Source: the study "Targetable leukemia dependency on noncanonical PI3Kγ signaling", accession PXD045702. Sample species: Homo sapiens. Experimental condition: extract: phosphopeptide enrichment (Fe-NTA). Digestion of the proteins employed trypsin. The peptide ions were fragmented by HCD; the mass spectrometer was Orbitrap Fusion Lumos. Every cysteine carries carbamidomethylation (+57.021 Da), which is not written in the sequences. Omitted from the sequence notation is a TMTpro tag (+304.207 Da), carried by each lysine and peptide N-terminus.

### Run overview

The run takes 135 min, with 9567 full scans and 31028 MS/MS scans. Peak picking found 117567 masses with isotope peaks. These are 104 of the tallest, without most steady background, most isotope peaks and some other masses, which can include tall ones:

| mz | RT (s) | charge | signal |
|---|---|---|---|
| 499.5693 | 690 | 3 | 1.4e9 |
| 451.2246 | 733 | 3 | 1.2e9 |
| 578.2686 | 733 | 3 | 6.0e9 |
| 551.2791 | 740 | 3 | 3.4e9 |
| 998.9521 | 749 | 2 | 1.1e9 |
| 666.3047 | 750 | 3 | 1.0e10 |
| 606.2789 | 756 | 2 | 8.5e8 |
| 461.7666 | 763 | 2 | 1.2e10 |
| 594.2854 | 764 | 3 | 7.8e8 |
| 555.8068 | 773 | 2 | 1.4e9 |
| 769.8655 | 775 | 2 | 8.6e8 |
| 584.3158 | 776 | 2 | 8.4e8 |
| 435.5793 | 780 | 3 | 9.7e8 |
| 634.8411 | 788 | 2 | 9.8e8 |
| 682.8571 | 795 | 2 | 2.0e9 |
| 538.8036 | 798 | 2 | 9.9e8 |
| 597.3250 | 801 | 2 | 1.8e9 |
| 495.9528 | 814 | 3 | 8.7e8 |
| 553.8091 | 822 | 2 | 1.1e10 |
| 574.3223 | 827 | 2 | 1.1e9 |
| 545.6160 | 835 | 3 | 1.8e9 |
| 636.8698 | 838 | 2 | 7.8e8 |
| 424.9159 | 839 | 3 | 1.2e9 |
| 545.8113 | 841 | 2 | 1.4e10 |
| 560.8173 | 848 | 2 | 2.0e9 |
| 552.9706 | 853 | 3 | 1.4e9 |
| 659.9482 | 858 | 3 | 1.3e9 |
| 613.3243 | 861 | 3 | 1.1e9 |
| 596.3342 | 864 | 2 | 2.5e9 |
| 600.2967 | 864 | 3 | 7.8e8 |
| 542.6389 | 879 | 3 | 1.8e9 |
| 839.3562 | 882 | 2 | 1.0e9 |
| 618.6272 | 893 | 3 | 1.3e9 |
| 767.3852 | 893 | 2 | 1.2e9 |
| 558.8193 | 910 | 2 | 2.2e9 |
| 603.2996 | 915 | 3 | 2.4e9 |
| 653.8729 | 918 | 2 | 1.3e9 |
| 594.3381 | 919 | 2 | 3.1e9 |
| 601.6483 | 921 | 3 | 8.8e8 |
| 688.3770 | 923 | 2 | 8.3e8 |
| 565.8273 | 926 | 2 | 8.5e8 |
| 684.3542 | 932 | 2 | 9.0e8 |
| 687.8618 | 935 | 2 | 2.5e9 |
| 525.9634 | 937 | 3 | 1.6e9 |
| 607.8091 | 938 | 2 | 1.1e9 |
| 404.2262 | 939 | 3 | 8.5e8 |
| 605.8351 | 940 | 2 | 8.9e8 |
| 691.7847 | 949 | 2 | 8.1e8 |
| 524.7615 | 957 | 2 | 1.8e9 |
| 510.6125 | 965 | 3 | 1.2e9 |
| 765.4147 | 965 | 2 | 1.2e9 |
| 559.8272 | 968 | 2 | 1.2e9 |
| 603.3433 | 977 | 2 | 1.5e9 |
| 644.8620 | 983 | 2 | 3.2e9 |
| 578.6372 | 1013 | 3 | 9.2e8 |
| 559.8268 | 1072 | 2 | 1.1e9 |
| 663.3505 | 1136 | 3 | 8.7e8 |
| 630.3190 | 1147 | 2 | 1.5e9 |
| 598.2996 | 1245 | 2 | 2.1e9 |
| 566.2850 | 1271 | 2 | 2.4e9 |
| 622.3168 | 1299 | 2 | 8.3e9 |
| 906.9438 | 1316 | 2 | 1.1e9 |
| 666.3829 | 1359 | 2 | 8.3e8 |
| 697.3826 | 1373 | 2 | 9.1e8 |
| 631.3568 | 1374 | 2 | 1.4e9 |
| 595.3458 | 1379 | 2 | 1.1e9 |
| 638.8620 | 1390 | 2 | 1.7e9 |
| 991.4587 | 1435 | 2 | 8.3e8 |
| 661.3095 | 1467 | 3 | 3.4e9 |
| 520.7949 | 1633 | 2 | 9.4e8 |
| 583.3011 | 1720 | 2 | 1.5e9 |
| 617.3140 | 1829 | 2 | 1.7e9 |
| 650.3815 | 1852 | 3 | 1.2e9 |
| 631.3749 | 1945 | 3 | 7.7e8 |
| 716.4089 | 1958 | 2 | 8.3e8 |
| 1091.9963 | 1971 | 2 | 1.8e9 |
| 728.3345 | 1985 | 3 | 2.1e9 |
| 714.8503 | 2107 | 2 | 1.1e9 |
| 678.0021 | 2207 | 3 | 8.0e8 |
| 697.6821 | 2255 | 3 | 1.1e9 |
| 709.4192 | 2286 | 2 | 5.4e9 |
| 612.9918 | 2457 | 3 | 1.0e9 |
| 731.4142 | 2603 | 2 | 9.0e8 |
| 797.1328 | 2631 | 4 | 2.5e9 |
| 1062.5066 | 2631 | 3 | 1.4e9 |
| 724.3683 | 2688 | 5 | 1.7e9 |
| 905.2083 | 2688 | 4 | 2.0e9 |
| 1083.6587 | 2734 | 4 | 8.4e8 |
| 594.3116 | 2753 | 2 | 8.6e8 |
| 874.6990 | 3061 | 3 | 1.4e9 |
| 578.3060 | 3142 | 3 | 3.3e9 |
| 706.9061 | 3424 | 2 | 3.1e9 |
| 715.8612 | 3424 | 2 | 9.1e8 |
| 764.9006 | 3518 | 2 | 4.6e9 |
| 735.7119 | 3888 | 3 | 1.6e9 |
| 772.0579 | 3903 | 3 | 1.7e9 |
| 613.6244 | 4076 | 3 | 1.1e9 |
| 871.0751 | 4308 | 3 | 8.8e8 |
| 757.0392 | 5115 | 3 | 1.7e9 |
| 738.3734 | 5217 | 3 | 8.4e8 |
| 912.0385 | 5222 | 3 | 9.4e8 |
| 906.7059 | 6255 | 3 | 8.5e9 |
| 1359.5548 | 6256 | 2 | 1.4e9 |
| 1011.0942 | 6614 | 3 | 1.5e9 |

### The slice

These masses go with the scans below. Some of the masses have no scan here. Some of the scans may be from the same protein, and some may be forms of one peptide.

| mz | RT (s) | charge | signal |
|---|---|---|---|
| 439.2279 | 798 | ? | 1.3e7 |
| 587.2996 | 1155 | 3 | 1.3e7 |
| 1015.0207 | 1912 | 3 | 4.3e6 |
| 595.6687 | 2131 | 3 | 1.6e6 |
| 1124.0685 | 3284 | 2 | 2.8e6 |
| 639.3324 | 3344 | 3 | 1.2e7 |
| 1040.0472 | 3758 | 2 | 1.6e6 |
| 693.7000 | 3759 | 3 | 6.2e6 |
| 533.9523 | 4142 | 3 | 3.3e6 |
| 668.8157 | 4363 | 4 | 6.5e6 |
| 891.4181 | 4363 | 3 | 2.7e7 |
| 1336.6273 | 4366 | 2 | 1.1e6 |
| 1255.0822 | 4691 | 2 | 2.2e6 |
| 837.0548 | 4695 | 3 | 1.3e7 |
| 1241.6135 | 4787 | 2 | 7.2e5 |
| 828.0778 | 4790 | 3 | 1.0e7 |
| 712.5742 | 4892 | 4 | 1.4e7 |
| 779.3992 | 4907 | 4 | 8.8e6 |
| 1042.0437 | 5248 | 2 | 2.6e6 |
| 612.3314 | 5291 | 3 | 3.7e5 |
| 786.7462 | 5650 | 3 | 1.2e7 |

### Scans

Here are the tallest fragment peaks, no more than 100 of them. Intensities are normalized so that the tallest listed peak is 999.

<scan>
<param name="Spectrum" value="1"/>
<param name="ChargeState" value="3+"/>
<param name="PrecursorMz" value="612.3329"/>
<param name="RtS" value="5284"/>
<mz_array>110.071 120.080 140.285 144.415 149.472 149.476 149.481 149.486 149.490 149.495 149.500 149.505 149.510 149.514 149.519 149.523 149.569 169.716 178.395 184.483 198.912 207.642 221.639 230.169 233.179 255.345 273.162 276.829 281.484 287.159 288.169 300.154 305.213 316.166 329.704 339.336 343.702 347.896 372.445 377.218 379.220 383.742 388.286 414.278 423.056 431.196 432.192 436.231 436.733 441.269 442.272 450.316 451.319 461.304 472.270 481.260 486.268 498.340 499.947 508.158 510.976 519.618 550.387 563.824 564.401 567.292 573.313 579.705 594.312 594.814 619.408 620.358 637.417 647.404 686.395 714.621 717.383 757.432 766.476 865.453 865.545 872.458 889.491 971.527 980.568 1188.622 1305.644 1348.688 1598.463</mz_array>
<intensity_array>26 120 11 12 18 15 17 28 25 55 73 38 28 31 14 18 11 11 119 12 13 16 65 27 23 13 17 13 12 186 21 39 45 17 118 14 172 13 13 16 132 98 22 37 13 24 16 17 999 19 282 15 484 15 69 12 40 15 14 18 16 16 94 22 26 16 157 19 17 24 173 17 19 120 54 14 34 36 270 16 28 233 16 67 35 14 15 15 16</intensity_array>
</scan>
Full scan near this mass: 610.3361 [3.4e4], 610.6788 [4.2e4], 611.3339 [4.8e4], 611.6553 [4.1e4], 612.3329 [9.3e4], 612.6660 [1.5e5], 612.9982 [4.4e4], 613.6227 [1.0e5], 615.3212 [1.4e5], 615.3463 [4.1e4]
Matches: {"HMLADVFS(ph)VK": "firm"}
From: Translin-associated protein X (TSNAX, Q99598)
Peak labels: 110.071 is Imm-H, 120.080 is Imm-F, 221.639 is b1++, 287.159 is b2++, 300.154 is int(LAD), 305.213 is intact tag, 316.166 is int(MLA), 343.702 is b3++, 379.220 is b4++, 383.742 is y4-H3PO4++, 414.278 is a1+, 431.196 is int(MLAD), 436.733 is b5++, 442.272 is b1+, 451.319 is y1+, 486.268 is b6++, 550.387 is y2+, 573.313 is b2+, 594.312 is b8-H3PO4++, 594.814 is b8-H3PO4++ 13C, 619.408 is y3-H3PO4+, 686.395 is b3+, 717.383 is y3+, 757.432 is b4+, 766.476 is y4-H3PO4+, 865.545 is y5-H3PO4+, 872.458 is b5+, 971.527 is b6+, 980.568 is y6-H3PO4+

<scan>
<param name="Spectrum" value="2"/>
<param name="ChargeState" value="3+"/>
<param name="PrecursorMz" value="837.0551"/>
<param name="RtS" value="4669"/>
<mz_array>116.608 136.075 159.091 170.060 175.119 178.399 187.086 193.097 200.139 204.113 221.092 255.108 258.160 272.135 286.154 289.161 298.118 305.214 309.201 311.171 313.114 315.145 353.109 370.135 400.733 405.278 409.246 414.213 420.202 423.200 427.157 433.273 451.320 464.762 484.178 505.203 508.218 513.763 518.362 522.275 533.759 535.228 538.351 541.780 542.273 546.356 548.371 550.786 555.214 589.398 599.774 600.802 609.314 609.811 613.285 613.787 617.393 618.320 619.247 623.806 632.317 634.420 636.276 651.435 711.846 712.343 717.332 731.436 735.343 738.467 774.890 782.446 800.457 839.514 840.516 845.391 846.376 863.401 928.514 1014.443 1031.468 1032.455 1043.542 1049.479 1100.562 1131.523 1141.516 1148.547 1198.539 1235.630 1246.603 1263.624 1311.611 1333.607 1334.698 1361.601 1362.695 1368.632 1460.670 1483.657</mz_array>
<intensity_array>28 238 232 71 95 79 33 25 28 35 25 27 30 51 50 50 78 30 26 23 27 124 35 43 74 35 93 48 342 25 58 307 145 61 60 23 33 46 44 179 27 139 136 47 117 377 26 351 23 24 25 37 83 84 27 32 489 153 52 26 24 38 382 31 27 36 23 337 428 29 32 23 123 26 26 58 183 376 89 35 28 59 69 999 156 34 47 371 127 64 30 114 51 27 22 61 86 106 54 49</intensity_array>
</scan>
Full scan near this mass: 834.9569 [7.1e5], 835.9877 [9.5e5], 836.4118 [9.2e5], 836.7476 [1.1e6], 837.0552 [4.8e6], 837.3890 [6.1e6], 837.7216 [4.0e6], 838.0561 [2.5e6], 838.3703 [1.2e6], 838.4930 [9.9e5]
Matches: {"QIANS(ph)QDGYVWQVTDMNR": "firm"}
From: RNA-binding protein RO60 (RO60, P10155)
Peak labels: 136.075 is Imm-Y, 159.091 is Imm-W, 175.119 is y1+, 193.097 is int(GY-CO), 221.092 is int(GY), 258.160 is int(VW-CO), 272.135 is y2-NH3+, 286.154 is int(VW), 289.161 is y2+, 305.214 is intact tag, 315.145 is int(WQ), 405.278 is a1+, 414.213 is int(VWQ), 420.202 is y3+, 423.200 is y7-H2O++, 433.273 is b1+, 518.362 is a2+, 535.228 is y4+, 546.356 is b2+, 589.398 is a3+, 617.393 is b3+, 619.247 is y5-NH3+, 636.276 is y5+, 717.332 is y6-H2O+, 731.436 is b4+, 735.343 is y6+, 800.457 is b5-H3PO4+, 845.391 is y7-H2O+, 846.376 is y7-NH3+, 863.401 is y7+, 928.514 is b6-H3PO4+, 1031.468 is y8-H2O+, 1032.455 is y8-NH3+, 1043.542 is b7-H3PO4+, 1049.479 is y8+, 1100.562 is b8-H3PO4+, 1131.523 is y9-NH3+, 1141.516 is b7+, 1148.547 is y9+, 1198.539 is b8+, 1263.624 is b9-H3PO4+, 1311.611 is y10+, 1333.607 is a9+, 1361.601 is b9+, 1362.695 is b10-H3PO4+, 1368.632 is y11+, 1460.670 is b10+, 1483.657 is y12+

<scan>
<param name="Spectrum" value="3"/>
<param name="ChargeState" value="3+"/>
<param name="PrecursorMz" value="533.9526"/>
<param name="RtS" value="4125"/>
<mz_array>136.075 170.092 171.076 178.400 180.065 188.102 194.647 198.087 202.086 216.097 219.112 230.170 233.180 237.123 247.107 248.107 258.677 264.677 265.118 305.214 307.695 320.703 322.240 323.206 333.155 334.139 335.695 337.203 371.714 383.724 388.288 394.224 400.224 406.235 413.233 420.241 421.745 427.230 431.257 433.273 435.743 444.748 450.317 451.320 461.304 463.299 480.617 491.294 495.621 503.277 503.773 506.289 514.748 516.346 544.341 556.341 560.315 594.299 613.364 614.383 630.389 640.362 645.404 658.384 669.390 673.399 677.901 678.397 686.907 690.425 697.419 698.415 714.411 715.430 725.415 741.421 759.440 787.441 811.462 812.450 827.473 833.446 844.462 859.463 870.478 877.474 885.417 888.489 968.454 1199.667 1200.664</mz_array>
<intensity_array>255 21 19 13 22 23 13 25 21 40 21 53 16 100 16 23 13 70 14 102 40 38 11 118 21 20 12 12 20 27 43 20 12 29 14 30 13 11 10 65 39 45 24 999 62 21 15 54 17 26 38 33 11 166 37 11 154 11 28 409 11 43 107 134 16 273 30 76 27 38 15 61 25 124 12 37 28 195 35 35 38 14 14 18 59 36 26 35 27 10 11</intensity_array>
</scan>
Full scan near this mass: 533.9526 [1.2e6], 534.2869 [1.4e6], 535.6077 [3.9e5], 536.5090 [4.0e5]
Matches: {"WS(ph)LNTYK": "firm"}
From: Arfaptin-1 (ARFIP1, P53367)
Peak labels: 136.075 is Imm-Y, 188.102 is int(NT-CO), 198.087 is int(NT-H2O), 216.097 is int(NT), 237.123 is int(TY-CO), 247.107 is int(TY-H2O), 265.118 is int(TY), 305.214 is intact tag, 307.695 is y2++, 406.235 is y4-H2O++, 451.320 is y1+, 463.299 is a1+, 491.294 is b1+, 506.289 is y6-H3PO4++, 560.315 is b2-H3PO4+, 614.383 is y2+, 673.399 is b3-H3PO4+, 697.419 is y3-H2O+, 715.430 is y3+, 787.441 is b4-H3PO4+, 811.462 is y4-H2O+, 812.450 is y4-NH3+, 885.417 is b4+, 888.489 is b5-H3PO4+, 968.454 is b5-H2O+

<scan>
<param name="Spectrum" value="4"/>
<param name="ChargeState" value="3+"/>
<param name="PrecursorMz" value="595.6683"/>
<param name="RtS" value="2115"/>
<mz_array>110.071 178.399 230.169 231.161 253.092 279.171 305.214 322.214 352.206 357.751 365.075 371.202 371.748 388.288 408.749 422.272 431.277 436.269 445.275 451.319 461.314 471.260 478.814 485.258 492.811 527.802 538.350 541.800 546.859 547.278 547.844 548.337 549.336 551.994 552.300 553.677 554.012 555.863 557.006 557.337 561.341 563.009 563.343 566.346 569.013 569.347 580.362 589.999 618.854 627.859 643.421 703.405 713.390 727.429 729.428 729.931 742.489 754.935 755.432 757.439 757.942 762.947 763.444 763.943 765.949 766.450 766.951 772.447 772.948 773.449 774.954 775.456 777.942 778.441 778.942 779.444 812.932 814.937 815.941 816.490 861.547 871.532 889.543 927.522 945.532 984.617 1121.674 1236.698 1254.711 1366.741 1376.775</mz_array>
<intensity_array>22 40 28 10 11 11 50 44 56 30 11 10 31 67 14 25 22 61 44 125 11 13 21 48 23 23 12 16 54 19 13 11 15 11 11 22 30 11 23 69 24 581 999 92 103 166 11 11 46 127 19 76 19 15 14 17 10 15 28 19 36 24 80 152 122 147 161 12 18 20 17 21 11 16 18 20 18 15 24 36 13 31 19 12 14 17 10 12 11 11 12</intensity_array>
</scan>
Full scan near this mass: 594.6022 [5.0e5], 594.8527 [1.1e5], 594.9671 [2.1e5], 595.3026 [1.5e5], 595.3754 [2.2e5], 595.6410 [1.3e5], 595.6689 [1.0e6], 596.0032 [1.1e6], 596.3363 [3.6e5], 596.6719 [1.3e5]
Matches: {"RLS(ph)VEIHDK": "firm"}
From: Potassium channel subfamily K member 10 (KCNK10, P57789)
Peak labels: 110.071 is Imm-H, 231.161 is b1++, 305.214 is intact tag, 322.214 is b3-H3PO4++, 352.206 is y3++, 371.202 is b3++, 371.748 is b4-H3PO4++, 408.749 is y4++, 436.269 is b5-H3PO4++, 451.319 is y1+, 461.314 is b1+, 485.258 is b5++, 492.811 is b6-H3PO4++, 541.800 is b6++, 548.337 is y2-H2O+, 561.341 is b7-H3PO4++, 563.009 is precursor-H3PO4+++, 563.343 is precursor-H3PO4+++ 13C, 566.346 is y2+, 618.854 is b8-H3PO4++, 643.421 is b3-H3PO4+, 703.405 is y3+, 742.489 is b4-H3PO4+, 816.490 is y4+, 871.532 is b5-H3PO4+, 927.522 is y5-H2O+, 945.532 is y5+, 984.617 is b6-H3PO4+, 1121.674 is b7-H3PO4+, 1236.698 is b8-H3PO4+

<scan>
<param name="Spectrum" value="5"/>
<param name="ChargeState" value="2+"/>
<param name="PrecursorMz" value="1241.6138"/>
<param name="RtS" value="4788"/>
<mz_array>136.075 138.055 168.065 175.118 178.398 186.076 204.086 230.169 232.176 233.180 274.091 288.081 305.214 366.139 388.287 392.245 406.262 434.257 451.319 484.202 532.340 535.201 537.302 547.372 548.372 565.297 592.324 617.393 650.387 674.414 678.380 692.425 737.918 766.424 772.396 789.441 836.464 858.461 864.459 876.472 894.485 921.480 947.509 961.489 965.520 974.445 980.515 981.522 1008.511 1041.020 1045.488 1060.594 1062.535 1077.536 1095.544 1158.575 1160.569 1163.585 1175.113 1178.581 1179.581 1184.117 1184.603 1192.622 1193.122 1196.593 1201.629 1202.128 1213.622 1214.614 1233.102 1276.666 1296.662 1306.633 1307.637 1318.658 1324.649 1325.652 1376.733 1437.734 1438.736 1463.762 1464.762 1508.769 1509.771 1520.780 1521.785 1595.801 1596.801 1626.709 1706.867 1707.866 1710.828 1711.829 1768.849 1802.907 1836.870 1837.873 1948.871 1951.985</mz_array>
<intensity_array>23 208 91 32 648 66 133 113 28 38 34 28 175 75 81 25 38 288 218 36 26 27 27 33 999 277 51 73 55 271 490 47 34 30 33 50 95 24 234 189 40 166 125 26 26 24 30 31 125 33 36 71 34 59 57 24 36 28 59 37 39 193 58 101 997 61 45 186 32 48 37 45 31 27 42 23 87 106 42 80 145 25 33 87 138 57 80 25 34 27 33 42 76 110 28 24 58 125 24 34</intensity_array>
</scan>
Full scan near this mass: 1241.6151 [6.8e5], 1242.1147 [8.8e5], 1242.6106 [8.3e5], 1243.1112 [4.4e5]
Matches: {"EMLWGSSTQLASDGS(ph)PK": "firm"}
From: Dedicator of cytokinesis protein 11 (DOCK11, Q5JSL3)
Peak labels: 305.214 is intact tag, 406.262 is a1+, 434.257 is b1+, 451.319 is y1+, 537.302 is a2+, 548.372 is y2+, 565.297 is b2+, 617.393 is y3-H3PO4+, 650.387 is a3+, 674.414 is y4-H3PO4+, 678.380 is b3+, 772.396 is y4+, 789.441 is y5-H3PO4+, 836.464 is a4+, 864.459 is b4+, 876.472 is y6-H3PO4+, 921.480 is b5+, 947.509 is y7-H3PO4+, 974.445 is y6+, 980.515 is a6+, 981.522 is a6+ 13C, 1008.511 is b6+, 1045.488 is y7+, 1060.594 is y8-H3PO4+, 1077.536 is b7-H2O+, 1095.544 is b7+, 1158.575 is y8+, 1178.581 is b8-H2O+, 1179.581 is b8-H2O+ 13C, 1192.622 is precursor-H3PO4++, 1196.593 is b8+, 1233.102 is precursor-NH3++, 1296.662 is a9+, 1306.633 is b9-H2O+, 1307.637 is b9-H2O+ 13C, 1324.649 is b9+, 1325.652 is b9+ 13C, 1376.733 is y11-H3PO4+, 1437.734 is b10+, 1463.762 is y12-H3PO4+, 1464.762 is y12-H3PO4+ 13C, 1508.769 is b11+, 1509.771 is b11+ 13C, 1520.780 is y13-H3PO4+, 1521.785 is y13-H3PO4+ 13C, 1595.801 is b12+, 1596.801 is b12+ 13C, 1706.867 is y14-H3PO4+, 1707.866 is y14-H3PO4+ 13C, 1710.828 is b13+, 1711.829 is b13+ 13C, 1836.870 is b15-H3PO4+, 1837.873 is b15-H3PO4+ 13C

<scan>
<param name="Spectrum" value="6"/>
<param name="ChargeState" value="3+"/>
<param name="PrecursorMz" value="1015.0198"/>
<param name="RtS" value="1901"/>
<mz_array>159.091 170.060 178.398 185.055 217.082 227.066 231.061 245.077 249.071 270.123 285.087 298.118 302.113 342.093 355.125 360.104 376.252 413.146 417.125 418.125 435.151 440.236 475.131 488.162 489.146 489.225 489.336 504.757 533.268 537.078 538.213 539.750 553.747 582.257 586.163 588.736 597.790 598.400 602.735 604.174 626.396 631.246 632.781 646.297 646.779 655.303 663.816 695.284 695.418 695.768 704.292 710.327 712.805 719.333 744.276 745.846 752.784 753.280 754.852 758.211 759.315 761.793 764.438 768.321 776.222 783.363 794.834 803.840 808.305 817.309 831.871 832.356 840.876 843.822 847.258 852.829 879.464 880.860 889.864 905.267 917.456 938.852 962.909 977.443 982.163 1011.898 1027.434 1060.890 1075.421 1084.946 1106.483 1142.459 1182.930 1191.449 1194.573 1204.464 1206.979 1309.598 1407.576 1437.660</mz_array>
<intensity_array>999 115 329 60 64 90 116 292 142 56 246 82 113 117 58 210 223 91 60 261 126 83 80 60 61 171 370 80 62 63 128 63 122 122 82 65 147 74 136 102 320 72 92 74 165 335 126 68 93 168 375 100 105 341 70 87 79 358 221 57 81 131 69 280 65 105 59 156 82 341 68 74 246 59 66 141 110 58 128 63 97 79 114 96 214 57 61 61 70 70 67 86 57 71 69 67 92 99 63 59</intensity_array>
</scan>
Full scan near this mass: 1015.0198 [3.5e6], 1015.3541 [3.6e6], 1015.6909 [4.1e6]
Matches: {"AIHS(ph)S(ph)DEGEDQAGDEDEDDEWDD": "firm"}
From: Actin nucleation-promoting factor WAS (WAS, P42768)
Peak labels: 159.091 is Imm-W, 217.082 is int(DE-CO), 227.066 is int(DE-H2O), 231.061 is y2-H2O+, 245.077 is int(DE), 249.071 is y2+, 302.113 is int(WD), 342.093 is int(DED-H2O), 360.104 is int(DED), 376.252 is b1+, 417.125 is int(GDED), 435.151 is y3+, 475.131 is int(DEDD), 489.146 is int(DEDE), 489.225 is b6-H3PO4++, 489.336 is b2+, 538.213 is b6++, 553.747 is b7-H3PO4++, 582.257 is b8-H3PO4++, 598.400 is a3+, 602.735 is b7++, 626.396 is b3+, 631.246 is b8++, 646.779 is b9-H3PO4++, 695.418 is b4-H3PO4+, 695.768 is b9++, 704.292 is b10-H3PO4++, 744.276 is b10-H2O++, 753.280 is b10++, 768.321 is b11-H3PO4++, 803.840 is b12-H3PO4++, 808.305 is b11-H2O++, 817.309 is b11++, 832.356 is b13-H3PO4++, 843.822 is b12-H2O++, 852.829 is b12++, 889.864 is b14-H3PO4++, 938.852 is b14++, 977.443 is b6-H3PO4+, 1011.898 is b16-H3PO4++, 1060.890 is b16++, 1075.421 is b6+, 1106.483 is b7-H3PO4+, 1182.930 is b18++, 1191.449 is b19-H3PO4++, 1204.464 is b7+, 1407.576 is b10-H3PO4+

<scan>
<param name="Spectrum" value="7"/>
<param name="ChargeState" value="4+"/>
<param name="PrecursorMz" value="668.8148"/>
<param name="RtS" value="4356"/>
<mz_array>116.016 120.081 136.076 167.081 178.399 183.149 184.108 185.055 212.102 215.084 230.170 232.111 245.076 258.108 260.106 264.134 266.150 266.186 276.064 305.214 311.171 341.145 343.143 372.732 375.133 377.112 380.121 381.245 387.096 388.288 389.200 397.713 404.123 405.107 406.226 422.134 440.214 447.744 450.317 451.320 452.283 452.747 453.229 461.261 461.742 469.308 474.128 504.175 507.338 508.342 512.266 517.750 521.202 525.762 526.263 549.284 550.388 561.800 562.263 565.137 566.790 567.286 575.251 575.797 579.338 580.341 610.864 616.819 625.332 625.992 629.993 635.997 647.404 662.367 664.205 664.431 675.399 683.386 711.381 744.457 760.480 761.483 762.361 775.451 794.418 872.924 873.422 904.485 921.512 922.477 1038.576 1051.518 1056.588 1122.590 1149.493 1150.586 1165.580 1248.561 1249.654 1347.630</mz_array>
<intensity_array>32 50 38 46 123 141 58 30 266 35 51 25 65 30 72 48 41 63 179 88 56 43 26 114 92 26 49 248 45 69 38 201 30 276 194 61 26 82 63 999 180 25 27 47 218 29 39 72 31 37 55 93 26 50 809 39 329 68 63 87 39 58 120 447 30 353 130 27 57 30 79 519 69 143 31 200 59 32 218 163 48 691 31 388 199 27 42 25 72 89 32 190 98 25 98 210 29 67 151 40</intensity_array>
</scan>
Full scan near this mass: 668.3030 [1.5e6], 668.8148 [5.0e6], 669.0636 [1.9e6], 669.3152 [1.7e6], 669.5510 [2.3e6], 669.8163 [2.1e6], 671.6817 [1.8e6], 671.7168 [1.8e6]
Matches: {"FQMT(ph)QEVVCDECPNVK": "firm"}
From: DnaJ homolog subfamily B member 11 (DNAJB11, Q9UBS4)
Peak labels: 120.081 is Imm-F, 184.108 is int(PN-CO), 212.102 is int(PN), 232.111 is int(QM-CO), 245.076 is int(DE), 258.108 is int(QE), 260.106 is int(QM), 276.064 is int(CD), 305.214 is intact tag, 311.171 is int(PNV), 372.732 is y4-NH3++, 375.133 is int(VCD), 381.245 is y4++, 387.096 is int(CDE-H2O), 405.107 is int(CDE), 451.320 is y1+, 452.283 is b1+, 452.747 is y5-NH3++, 461.261 is y5++, 504.175 is int(VCDE), 550.388 is y2+, 565.137 is int(CDEC), 580.341 is b2+, 647.404 is y3-NH3+, 664.431 is y3+, 683.386 is a3+, 711.381 is b3+, 744.457 is y4-NH3+, 761.483 is y4+, 794.418 is b4-H3PO4+, 904.485 is y5-NH3+, 921.512 is y5+, 922.477 is b5-H3PO4+, 1051.518 is b6-H3PO4+, 1149.493 is b6+, 1150.586 is b7-H3PO4+, 1165.580 is y7+, 1248.561 is b7+, 1249.654 is b8-H3PO4+, 1347.630 is b8+

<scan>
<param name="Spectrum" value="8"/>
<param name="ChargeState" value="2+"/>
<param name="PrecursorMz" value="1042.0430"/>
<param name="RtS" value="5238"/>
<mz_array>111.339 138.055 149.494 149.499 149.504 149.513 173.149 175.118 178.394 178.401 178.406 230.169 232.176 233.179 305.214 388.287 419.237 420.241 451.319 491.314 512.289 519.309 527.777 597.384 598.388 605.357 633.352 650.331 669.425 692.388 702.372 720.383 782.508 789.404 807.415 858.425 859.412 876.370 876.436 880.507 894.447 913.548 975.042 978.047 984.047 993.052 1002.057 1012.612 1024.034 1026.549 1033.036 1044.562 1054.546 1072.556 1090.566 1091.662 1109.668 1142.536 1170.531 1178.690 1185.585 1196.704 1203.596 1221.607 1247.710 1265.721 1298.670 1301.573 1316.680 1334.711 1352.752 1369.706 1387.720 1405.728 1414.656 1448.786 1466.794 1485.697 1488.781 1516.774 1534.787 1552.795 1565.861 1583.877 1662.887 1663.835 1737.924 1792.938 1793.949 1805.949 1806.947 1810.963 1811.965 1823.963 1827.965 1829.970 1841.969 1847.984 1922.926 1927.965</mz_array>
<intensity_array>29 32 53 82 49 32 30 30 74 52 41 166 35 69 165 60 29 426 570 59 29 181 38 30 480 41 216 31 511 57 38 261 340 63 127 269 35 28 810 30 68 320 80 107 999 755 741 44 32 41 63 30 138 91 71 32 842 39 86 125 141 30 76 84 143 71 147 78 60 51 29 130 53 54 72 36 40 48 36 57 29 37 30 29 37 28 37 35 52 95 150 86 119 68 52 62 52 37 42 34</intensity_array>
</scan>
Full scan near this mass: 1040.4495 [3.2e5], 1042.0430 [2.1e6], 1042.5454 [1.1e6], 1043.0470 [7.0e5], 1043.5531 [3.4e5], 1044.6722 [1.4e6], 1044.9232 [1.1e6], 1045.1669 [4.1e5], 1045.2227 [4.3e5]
Matches: {"DVNSSS(ph)PVMLAFK": "firm"}
From: Translin-associated protein X (TSNAX, Q99598)
Peak labels: 305.214 is intact tag, 420.241 is b1+, 451.319 is y1+, 491.314 is a2+, 512.289 is int(PVMLA), 519.309 is b2+, 598.388 is y2+, 605.357 is a3+, 633.352 is b3+, 669.425 is y3+, 692.388 is a4+, 702.372 is b4-H2O+, 720.383 is b4+, 782.508 is y4+, 789.404 is b5-H2O+, 807.415 is b5+, 876.436 is b6-H3PO4+, 913.548 is y5+, 993.052 is precursor-H3PO4++, 1012.612 is y6+, 1033.036 is precursor-H2O++, 1072.556 is b8-H3PO4+, 1109.668 is y7+, 1142.536 is a8+, 1170.531 is b8+, 1178.690 is y8-H3PO4+, 1203.596 is b9-H3PO4+, 1265.721 is y9-H3PO4+, 1301.573 is b9+, 1316.680 is b10-H3PO4+, 1352.752 is y10-H3PO4+, 1387.720 is b11-H3PO4+, 1414.656 is b10+, 1466.794 is y11-H3PO4+, 1485.697 is b11+, 1534.787 is b12-H3PO4+, 1565.861 is y12-H3PO4+, 1663.835 is y12+

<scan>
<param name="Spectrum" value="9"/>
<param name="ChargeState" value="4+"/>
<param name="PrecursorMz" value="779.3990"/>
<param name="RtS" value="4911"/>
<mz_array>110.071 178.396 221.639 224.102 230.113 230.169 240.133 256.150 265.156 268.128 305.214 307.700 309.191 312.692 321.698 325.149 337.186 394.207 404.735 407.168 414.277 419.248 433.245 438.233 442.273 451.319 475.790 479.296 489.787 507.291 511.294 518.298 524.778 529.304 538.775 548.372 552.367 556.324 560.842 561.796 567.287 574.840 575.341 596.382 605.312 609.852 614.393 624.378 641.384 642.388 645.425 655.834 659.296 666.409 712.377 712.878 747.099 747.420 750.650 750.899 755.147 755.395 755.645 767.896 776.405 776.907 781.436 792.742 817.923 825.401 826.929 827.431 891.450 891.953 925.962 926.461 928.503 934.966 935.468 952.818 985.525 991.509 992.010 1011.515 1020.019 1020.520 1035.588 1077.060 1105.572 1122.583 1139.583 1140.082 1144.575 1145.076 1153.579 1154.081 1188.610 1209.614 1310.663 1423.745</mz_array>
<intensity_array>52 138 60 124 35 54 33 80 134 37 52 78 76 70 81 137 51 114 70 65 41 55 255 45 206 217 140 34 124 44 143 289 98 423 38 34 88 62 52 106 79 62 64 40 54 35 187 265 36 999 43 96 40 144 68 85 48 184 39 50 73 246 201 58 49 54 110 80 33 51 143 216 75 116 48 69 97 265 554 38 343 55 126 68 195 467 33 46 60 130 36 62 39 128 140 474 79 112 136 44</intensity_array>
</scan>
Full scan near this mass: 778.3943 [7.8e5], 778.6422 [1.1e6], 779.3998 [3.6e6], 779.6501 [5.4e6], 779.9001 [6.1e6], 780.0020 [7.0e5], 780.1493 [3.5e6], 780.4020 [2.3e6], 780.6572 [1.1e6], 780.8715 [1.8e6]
Matches: {"HSLPS(ph)GLGLSETQITSHGFDNTK": "firm"}
From: Arfaptin-1 (ARFIP1, P53367)
Peak labels: 110.071 is Imm-H, 221.639 is b1++, 230.113 is int(TQ), 256.150 is b2-H2O++, 265.156 is b2++, 305.214 is intact tag, 312.692 is b3-H2O++, 321.698 is b3++, 404.735 is b5-H3PO4++, 414.277 is a1+, 433.245 is b6-H3PO4++, 442.273 is b1+, 451.319 is y1+, 489.787 is b7-H3PO4++, 511.294 is b2-H2O+, 518.298 is b8-H3PO4++, 529.304 is b2+, 538.775 is b7++, 552.367 is y2+, 561.796 is y7++, 567.287 is b8++, 574.840 is b9-H3PO4++, 575.341 is b9-H3PO4++ 13C, 605.312 is y8++, 614.393 is a3+, 624.378 is b3-H2O+, 642.388 is b3+, 655.834 is y9++, 666.409 is y3+, 712.377 is y10++, 712.878 is y10++ 13C, 767.896 is y11-NH3++, 776.405 is y11++, 776.907 is y11++ 13C, 781.436 is y4+, 817.923 is y12-H2O++, 826.929 is y12++, 827.431 is y12++ 13C, 891.450 is y13++, 891.953 is y13++ 13C, 925.962 is y14-H2O++, 926.461 is y14-NH3++, 928.503 is y5+, 934.966 is y14++, 935.468 is y14++ 13C, 985.525 is y6+, 991.509 is y15++, 992.010 is y15++ 13C, 1011.515 is y16-NH3++, 1020.019 is y16++, 1020.520 is y16++ 13C, 1035.588 is b8-H3PO4+, 1122.583 is y7+, 1139.583 is y19-H3PO4++, 1140.082 is y19-H3PO4++ 13C, 1209.614 is y8+, 1310.663 is y9+, 1423.745 is y10+

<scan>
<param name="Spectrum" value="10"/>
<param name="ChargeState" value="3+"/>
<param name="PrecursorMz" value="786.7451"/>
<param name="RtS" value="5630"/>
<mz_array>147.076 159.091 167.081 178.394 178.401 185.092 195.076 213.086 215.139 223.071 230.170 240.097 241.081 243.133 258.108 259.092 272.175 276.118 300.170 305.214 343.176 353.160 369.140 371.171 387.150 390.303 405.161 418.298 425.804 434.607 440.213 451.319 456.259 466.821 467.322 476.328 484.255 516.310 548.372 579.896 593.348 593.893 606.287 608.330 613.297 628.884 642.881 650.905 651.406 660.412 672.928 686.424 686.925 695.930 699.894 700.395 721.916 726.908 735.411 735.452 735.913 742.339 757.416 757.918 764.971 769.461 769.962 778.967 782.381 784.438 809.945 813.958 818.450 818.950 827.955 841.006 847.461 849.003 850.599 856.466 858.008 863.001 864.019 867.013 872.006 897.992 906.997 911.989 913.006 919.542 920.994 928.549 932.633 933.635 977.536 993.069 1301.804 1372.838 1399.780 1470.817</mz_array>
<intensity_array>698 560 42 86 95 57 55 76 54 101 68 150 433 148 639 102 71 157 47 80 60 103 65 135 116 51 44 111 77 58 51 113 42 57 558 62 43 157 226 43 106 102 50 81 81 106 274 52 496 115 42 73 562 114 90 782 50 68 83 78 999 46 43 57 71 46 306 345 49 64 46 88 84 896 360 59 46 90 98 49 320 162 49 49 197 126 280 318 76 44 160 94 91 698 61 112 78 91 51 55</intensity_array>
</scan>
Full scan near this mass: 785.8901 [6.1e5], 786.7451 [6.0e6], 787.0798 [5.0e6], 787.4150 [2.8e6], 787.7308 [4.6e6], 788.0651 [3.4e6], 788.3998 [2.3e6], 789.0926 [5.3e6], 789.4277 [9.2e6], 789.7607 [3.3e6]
Matches: {"LKT(ph)PGVDAPSWLEEQ": "firm"}
From: Arfaptin-1 (ARFIP1, P53367)
Peak labels: 147.076 is y1+, 159.091 is Imm-W, 167.081 is int(PS-H2O), 185.092 is int(PS), 215.139 is int(LE-CO), 243.133 is int(LE), 258.108 is y2-H2O+, 259.092 is y2-NH3+, 272.175 is int(WL-CO), 276.118 is y2+, 300.170 is int(WL), 305.214 is intact tag, 353.160 is int(PSW-H2O), 371.171 is int(PSW), 387.150 is y3-H2O+, 390.303 is a1+, 405.161 is y3+, 418.298 is b1+, 425.804 is b2++, 440.213 is int(PGVDA), 467.322 is b3-H3PO4++, 484.255 is int(PSWL), 516.310 is b3++, 593.348 is b5++, 593.893 is b6-H3PO4++, 613.297 is int(PSWLE), 642.881 is b6++, 651.406 is b7-H3PO4++, 686.925 is b8-H3PO4++, 700.395 is b7++, 726.908 is b8-H2O++, 735.452 is b9-H3PO4++, 735.913 is b8++, 742.339 is int(PSWLEE), 778.967 is b10-H3PO4++, 784.438 is b9++, 818.950 is b10-H2O++, 827.955 is b10++, 850.599 is b2+, 872.006 is b11-H3PO4++, 911.989 is b11-H2O++, 920.994 is b11++, 928.549 is b12-H3PO4++, 933.635 is b3-H3PO4+, 977.536 is b12++, 993.069 is b13-H3PO4++, 1301.804 is b7-H3PO4+, 1372.838 is b8-H3PO4+, 1399.780 is b7+, 1470.817 is b8+

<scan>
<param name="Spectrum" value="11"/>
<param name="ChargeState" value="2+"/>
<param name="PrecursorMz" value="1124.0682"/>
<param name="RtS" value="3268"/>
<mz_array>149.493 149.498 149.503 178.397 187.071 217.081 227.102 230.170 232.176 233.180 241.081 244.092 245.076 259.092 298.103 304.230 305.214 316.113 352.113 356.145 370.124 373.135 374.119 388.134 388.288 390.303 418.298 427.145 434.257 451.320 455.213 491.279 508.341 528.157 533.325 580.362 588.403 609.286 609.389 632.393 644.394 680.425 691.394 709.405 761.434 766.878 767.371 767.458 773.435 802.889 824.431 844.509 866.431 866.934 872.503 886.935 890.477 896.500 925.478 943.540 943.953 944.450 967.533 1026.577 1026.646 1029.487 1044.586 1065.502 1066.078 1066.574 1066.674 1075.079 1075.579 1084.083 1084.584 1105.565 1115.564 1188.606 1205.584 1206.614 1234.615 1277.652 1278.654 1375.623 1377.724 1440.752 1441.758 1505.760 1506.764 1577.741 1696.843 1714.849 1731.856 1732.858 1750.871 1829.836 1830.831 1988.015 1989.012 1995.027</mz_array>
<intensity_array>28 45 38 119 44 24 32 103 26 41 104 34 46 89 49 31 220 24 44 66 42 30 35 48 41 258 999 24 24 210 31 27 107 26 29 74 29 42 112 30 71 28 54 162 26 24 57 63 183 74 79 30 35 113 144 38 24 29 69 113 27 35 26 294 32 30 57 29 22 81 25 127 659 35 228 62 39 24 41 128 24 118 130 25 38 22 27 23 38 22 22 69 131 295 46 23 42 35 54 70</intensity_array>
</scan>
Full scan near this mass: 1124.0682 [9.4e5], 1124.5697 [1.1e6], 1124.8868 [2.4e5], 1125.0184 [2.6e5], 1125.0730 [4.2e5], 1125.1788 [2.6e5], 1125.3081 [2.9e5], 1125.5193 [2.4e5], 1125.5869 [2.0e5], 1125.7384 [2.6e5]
Matches: {"LPEEVATPT(ph)TDEEK": "good", "LPEEVAT(ph)PTTDEEK": "speculative"}
From: DNA-directed RNA polymerase I subunit RPA1 (POLR1A, O95602)
Peak labels for the first candidate: 217.081 is int(TD), 227.102 is int(PE), 241.081 is int(EE-H2O), 245.076 is int(DE), 259.092 is int(EE), 305.214 is intact tag, 356.145 is int(PEE), 374.119 is int(DEE), 390.303 is a1+, 418.298 is b1+, 451.320 is y1+, 455.213 is int(PEEV), 580.362 is y2+, 644.394 is b3+, 691.394 is y3-H2O+, 709.405 is y3+, 773.435 is b4+, 824.431 is y4+, 844.509 is a5+, 866.431 is y13-H3PO4++, 872.503 is b5+, 925.478 is y5+, 943.540 is b6+, 1026.577 is b7-H2O+, 1044.586 is b7+, 1075.079 is precursor-H3PO4++, 1105.565 is y7-H3PO4+, 1206.614 is y8-H3PO4+, 1277.652 is y9-H3PO4+, 1278.654 is y9-H3PO4+ 13C, 1375.623 is y9+, 1440.752 is b11-H3PO4+, 1441.758 is b11-H3PO4+ 13C, 1505.760 is y11-H3PO4+, 1506.764 is y11-H3PO4+ 13C, 1731.856 is y13-H3PO4+, 1829.836 is y13+, 1830.831 is y13+ 13C

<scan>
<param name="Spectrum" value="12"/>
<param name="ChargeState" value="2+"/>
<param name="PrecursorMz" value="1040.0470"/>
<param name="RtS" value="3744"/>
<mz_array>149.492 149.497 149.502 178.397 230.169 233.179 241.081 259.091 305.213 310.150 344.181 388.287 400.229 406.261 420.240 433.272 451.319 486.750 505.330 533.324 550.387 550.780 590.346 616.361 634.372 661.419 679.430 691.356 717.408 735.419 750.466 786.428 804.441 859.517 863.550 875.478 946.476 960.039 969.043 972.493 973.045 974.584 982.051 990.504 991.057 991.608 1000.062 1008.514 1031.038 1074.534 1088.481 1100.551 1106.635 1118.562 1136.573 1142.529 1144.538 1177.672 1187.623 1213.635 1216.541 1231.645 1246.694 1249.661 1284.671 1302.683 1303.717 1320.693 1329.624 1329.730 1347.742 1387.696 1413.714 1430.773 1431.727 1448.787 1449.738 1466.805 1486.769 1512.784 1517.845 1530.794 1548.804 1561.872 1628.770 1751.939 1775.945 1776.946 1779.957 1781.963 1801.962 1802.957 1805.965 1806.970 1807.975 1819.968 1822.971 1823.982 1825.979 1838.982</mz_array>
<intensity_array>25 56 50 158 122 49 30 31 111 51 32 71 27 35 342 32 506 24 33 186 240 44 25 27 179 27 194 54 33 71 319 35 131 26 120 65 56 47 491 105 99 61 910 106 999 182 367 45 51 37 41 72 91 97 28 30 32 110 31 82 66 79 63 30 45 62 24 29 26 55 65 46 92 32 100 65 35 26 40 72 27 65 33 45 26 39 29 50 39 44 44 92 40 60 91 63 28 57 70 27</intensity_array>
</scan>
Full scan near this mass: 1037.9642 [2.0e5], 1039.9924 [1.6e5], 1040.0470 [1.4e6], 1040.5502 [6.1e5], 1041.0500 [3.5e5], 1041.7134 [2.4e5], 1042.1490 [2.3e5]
Matches: {"DITTS(ph)ADQIAEVK": "firm"}
From: Protein phosphatase Slingshot homolog 2 (SSH2, Q76I76)
Peak labels: 305.213 is intact tag, 420.240 is b1+, 451.319 is y1+, 505.330 is a2+, 533.324 is b2+, 550.387 is y2+, 616.361 is b3-H2O+, 634.372 is b3+, 661.419 is y3-H2O+, 679.430 is y3+, 717.408 is b4-H2O+, 735.419 is b4+, 750.466 is y4+, 804.441 is b5-H3PO4+, 863.550 is y5+, 875.478 is b6-H3PO4+, 974.584 is y6-NH3+, 990.504 is b7-H3PO4+, 991.057 is precursor-H3PO4++, 991.608 is y6+, 1031.038 is precursor-H2O++, 1088.481 is b7+, 1106.635 is y7+, 1118.562 is b8-H3PO4+, 1177.672 is y8+, 1216.541 is b8+, 1231.645 is b9-H3PO4+, 1246.694 is y9-H3PO4+, 1302.683 is b10-H3PO4+, 1329.624 is b9+, 1347.742 is y10-H3PO4+, 1431.727 is b11-H3PO4+, 1448.787 is y11-H3PO4+, 1530.794 is b12-H3PO4+, 1561.872 is y12-H3PO4+, 1628.770 is b12+

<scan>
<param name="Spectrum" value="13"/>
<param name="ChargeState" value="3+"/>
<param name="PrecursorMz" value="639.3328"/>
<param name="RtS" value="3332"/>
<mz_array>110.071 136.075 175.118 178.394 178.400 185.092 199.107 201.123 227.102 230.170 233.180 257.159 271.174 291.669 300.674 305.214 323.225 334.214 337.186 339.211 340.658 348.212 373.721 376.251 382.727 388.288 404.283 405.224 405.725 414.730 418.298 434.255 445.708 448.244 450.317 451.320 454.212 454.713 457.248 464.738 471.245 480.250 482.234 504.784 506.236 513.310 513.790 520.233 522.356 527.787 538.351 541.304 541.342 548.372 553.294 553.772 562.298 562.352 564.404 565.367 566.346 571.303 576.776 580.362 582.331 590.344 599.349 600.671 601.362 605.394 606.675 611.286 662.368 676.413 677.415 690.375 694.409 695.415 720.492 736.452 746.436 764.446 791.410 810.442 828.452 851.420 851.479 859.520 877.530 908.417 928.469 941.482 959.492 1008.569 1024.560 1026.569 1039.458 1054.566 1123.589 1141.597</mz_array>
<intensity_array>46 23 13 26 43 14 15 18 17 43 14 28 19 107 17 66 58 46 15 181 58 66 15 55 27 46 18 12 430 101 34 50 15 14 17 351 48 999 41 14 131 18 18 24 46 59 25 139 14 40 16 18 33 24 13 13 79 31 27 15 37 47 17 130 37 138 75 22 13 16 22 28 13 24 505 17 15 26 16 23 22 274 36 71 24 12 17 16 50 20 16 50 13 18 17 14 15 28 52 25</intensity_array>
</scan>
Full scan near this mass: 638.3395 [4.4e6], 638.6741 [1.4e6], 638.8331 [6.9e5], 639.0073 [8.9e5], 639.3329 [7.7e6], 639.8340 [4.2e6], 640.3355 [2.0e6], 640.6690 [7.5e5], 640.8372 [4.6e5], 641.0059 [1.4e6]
Matches: {"AHS(ph)LDMLSPEK": "firm"}
From: Potassium channel subfamily K member 10 (KCNK10, P57789)
Peak labels: 110.071 is Imm-H, 185.092 is int(SP), 199.107 is int(PE-CO), 201.123 is int(LS), 227.102 is int(PE), 257.159 is b2++, 291.669 is b3-H3PO4++, 305.214 is intact tag, 339.211 is y3++, 340.658 is b3++, 348.212 is b4-H3PO4++, 373.721 is y4-H2O++, 376.251 is b1+, 382.727 is y4++, 405.725 is b5-H3PO4++, 445.708 is b5-H2O++, 451.320 is y1+, 454.713 is b5++, 471.245 is b6-H3PO4++, 504.784 is y6++, 513.310 is b2+, 520.233 is b6++, 527.787 is b7-H3PO4++, 553.294 is y7-H2O++, 562.298 is y7++, 562.352 is y2-H2O+, 571.303 is b8-H3PO4++, 576.776 is b7++, 580.362 is y2+, 582.331 is b3-H3PO4+, 606.675 is precursor-H3PO4+++, 611.286 is b8-H2O++, 677.415 is y3+, 695.415 is b4-H3PO4+, 746.436 is y4-H2O+, 764.446 is y4+, 810.442 is b5-H3PO4+, 859.520 is y5-H2O+, 877.530 is y5+, 908.417 is b5+, 941.482 is b6-H3PO4+, 1008.569 is y6+, 1039.458 is b6+, 1054.566 is b7-H3PO4+, 1123.589 is y7+, 1141.597 is b8-H3PO4+

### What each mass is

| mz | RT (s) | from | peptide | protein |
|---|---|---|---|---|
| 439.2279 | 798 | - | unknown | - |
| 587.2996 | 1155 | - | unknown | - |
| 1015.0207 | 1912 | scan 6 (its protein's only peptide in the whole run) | AIHS(ph)S(ph)DEGEDQAGDEDEDDEWDD | WAS (rests on one peptide) |
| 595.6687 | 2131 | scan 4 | RLS(ph)VEIHDK | KCNK10 |
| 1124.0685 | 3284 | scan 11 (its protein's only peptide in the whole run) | LPEEVATPT(ph)TDEEK (site uncertain) | POLR1A (rests on one peptide) |
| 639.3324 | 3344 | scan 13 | AHS(ph)LDMLSPEK | KCNK10 |
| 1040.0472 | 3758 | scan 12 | DITTS(ph)ADQIAEVK | SSH2 |
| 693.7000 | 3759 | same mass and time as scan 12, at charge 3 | DITTS(ph)ADQIAEVK | SSH2 |
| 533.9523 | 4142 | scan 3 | WS(ph)LNTYK | ARFIP1 |
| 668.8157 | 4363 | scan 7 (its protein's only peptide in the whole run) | FQMT(ph)QEVVCDECPNVK | DNAJB11 (rests on one peptide) |
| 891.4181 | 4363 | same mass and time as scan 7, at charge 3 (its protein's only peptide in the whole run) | FQMT(ph)QEVVCDECPNVK | DNAJB11 (rests on one peptide) |
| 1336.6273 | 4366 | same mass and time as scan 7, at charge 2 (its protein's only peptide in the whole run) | FQMT(ph)QEVVCDECPNVK | DNAJB11 (rests on one peptide) |
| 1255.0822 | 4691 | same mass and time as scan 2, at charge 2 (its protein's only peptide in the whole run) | QIANS(ph)QDGYVWQVTDMNR | RO60 (rests on one peptide) |
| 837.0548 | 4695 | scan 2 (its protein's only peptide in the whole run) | QIANS(ph)QDGYVWQVTDMNR | RO60 (rests on one peptide) |
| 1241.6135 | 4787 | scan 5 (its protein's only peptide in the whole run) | EMLWGSSTQLASDGS(ph)PK | DOCK11 (rests on one peptide) |
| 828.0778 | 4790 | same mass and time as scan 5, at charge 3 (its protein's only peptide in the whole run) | EMLWGSSTQLASDGS(ph)PK | DOCK11 (rests on one peptide) |
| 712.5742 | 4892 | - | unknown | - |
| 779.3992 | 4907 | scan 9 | HSLPS(ph)GLGLSETQITSHGFDNTK | ARFIP1 |
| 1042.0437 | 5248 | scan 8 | DVNSSS(ph)PVMLAFK | TSNAX |
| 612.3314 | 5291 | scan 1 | HMLADVFS(ph)VK | TSNAX |
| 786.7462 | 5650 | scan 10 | LKT(ph)PGVDAPSWLEEQ | ARFIP1 |

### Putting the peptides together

- Scans 1 and 8: 2 peptides of Translin-associated protein X (TSNAX, Q99598). These scans cover residues 28-40 and 270-279 of its 290 residues.
- Scans 3, 9 and 10: 3 peptides of Arfaptin-1 (ARFIP1, P53367). These scans cover residues 35-57, 131-137 and 359-373 of its 373 residues.
- Scans 4 and 13: 2 peptides of Potassium channel subfamily K member 10 (KCNK10, P57789). These scans cover residues 357-365 and 386-396 of its 538 residues.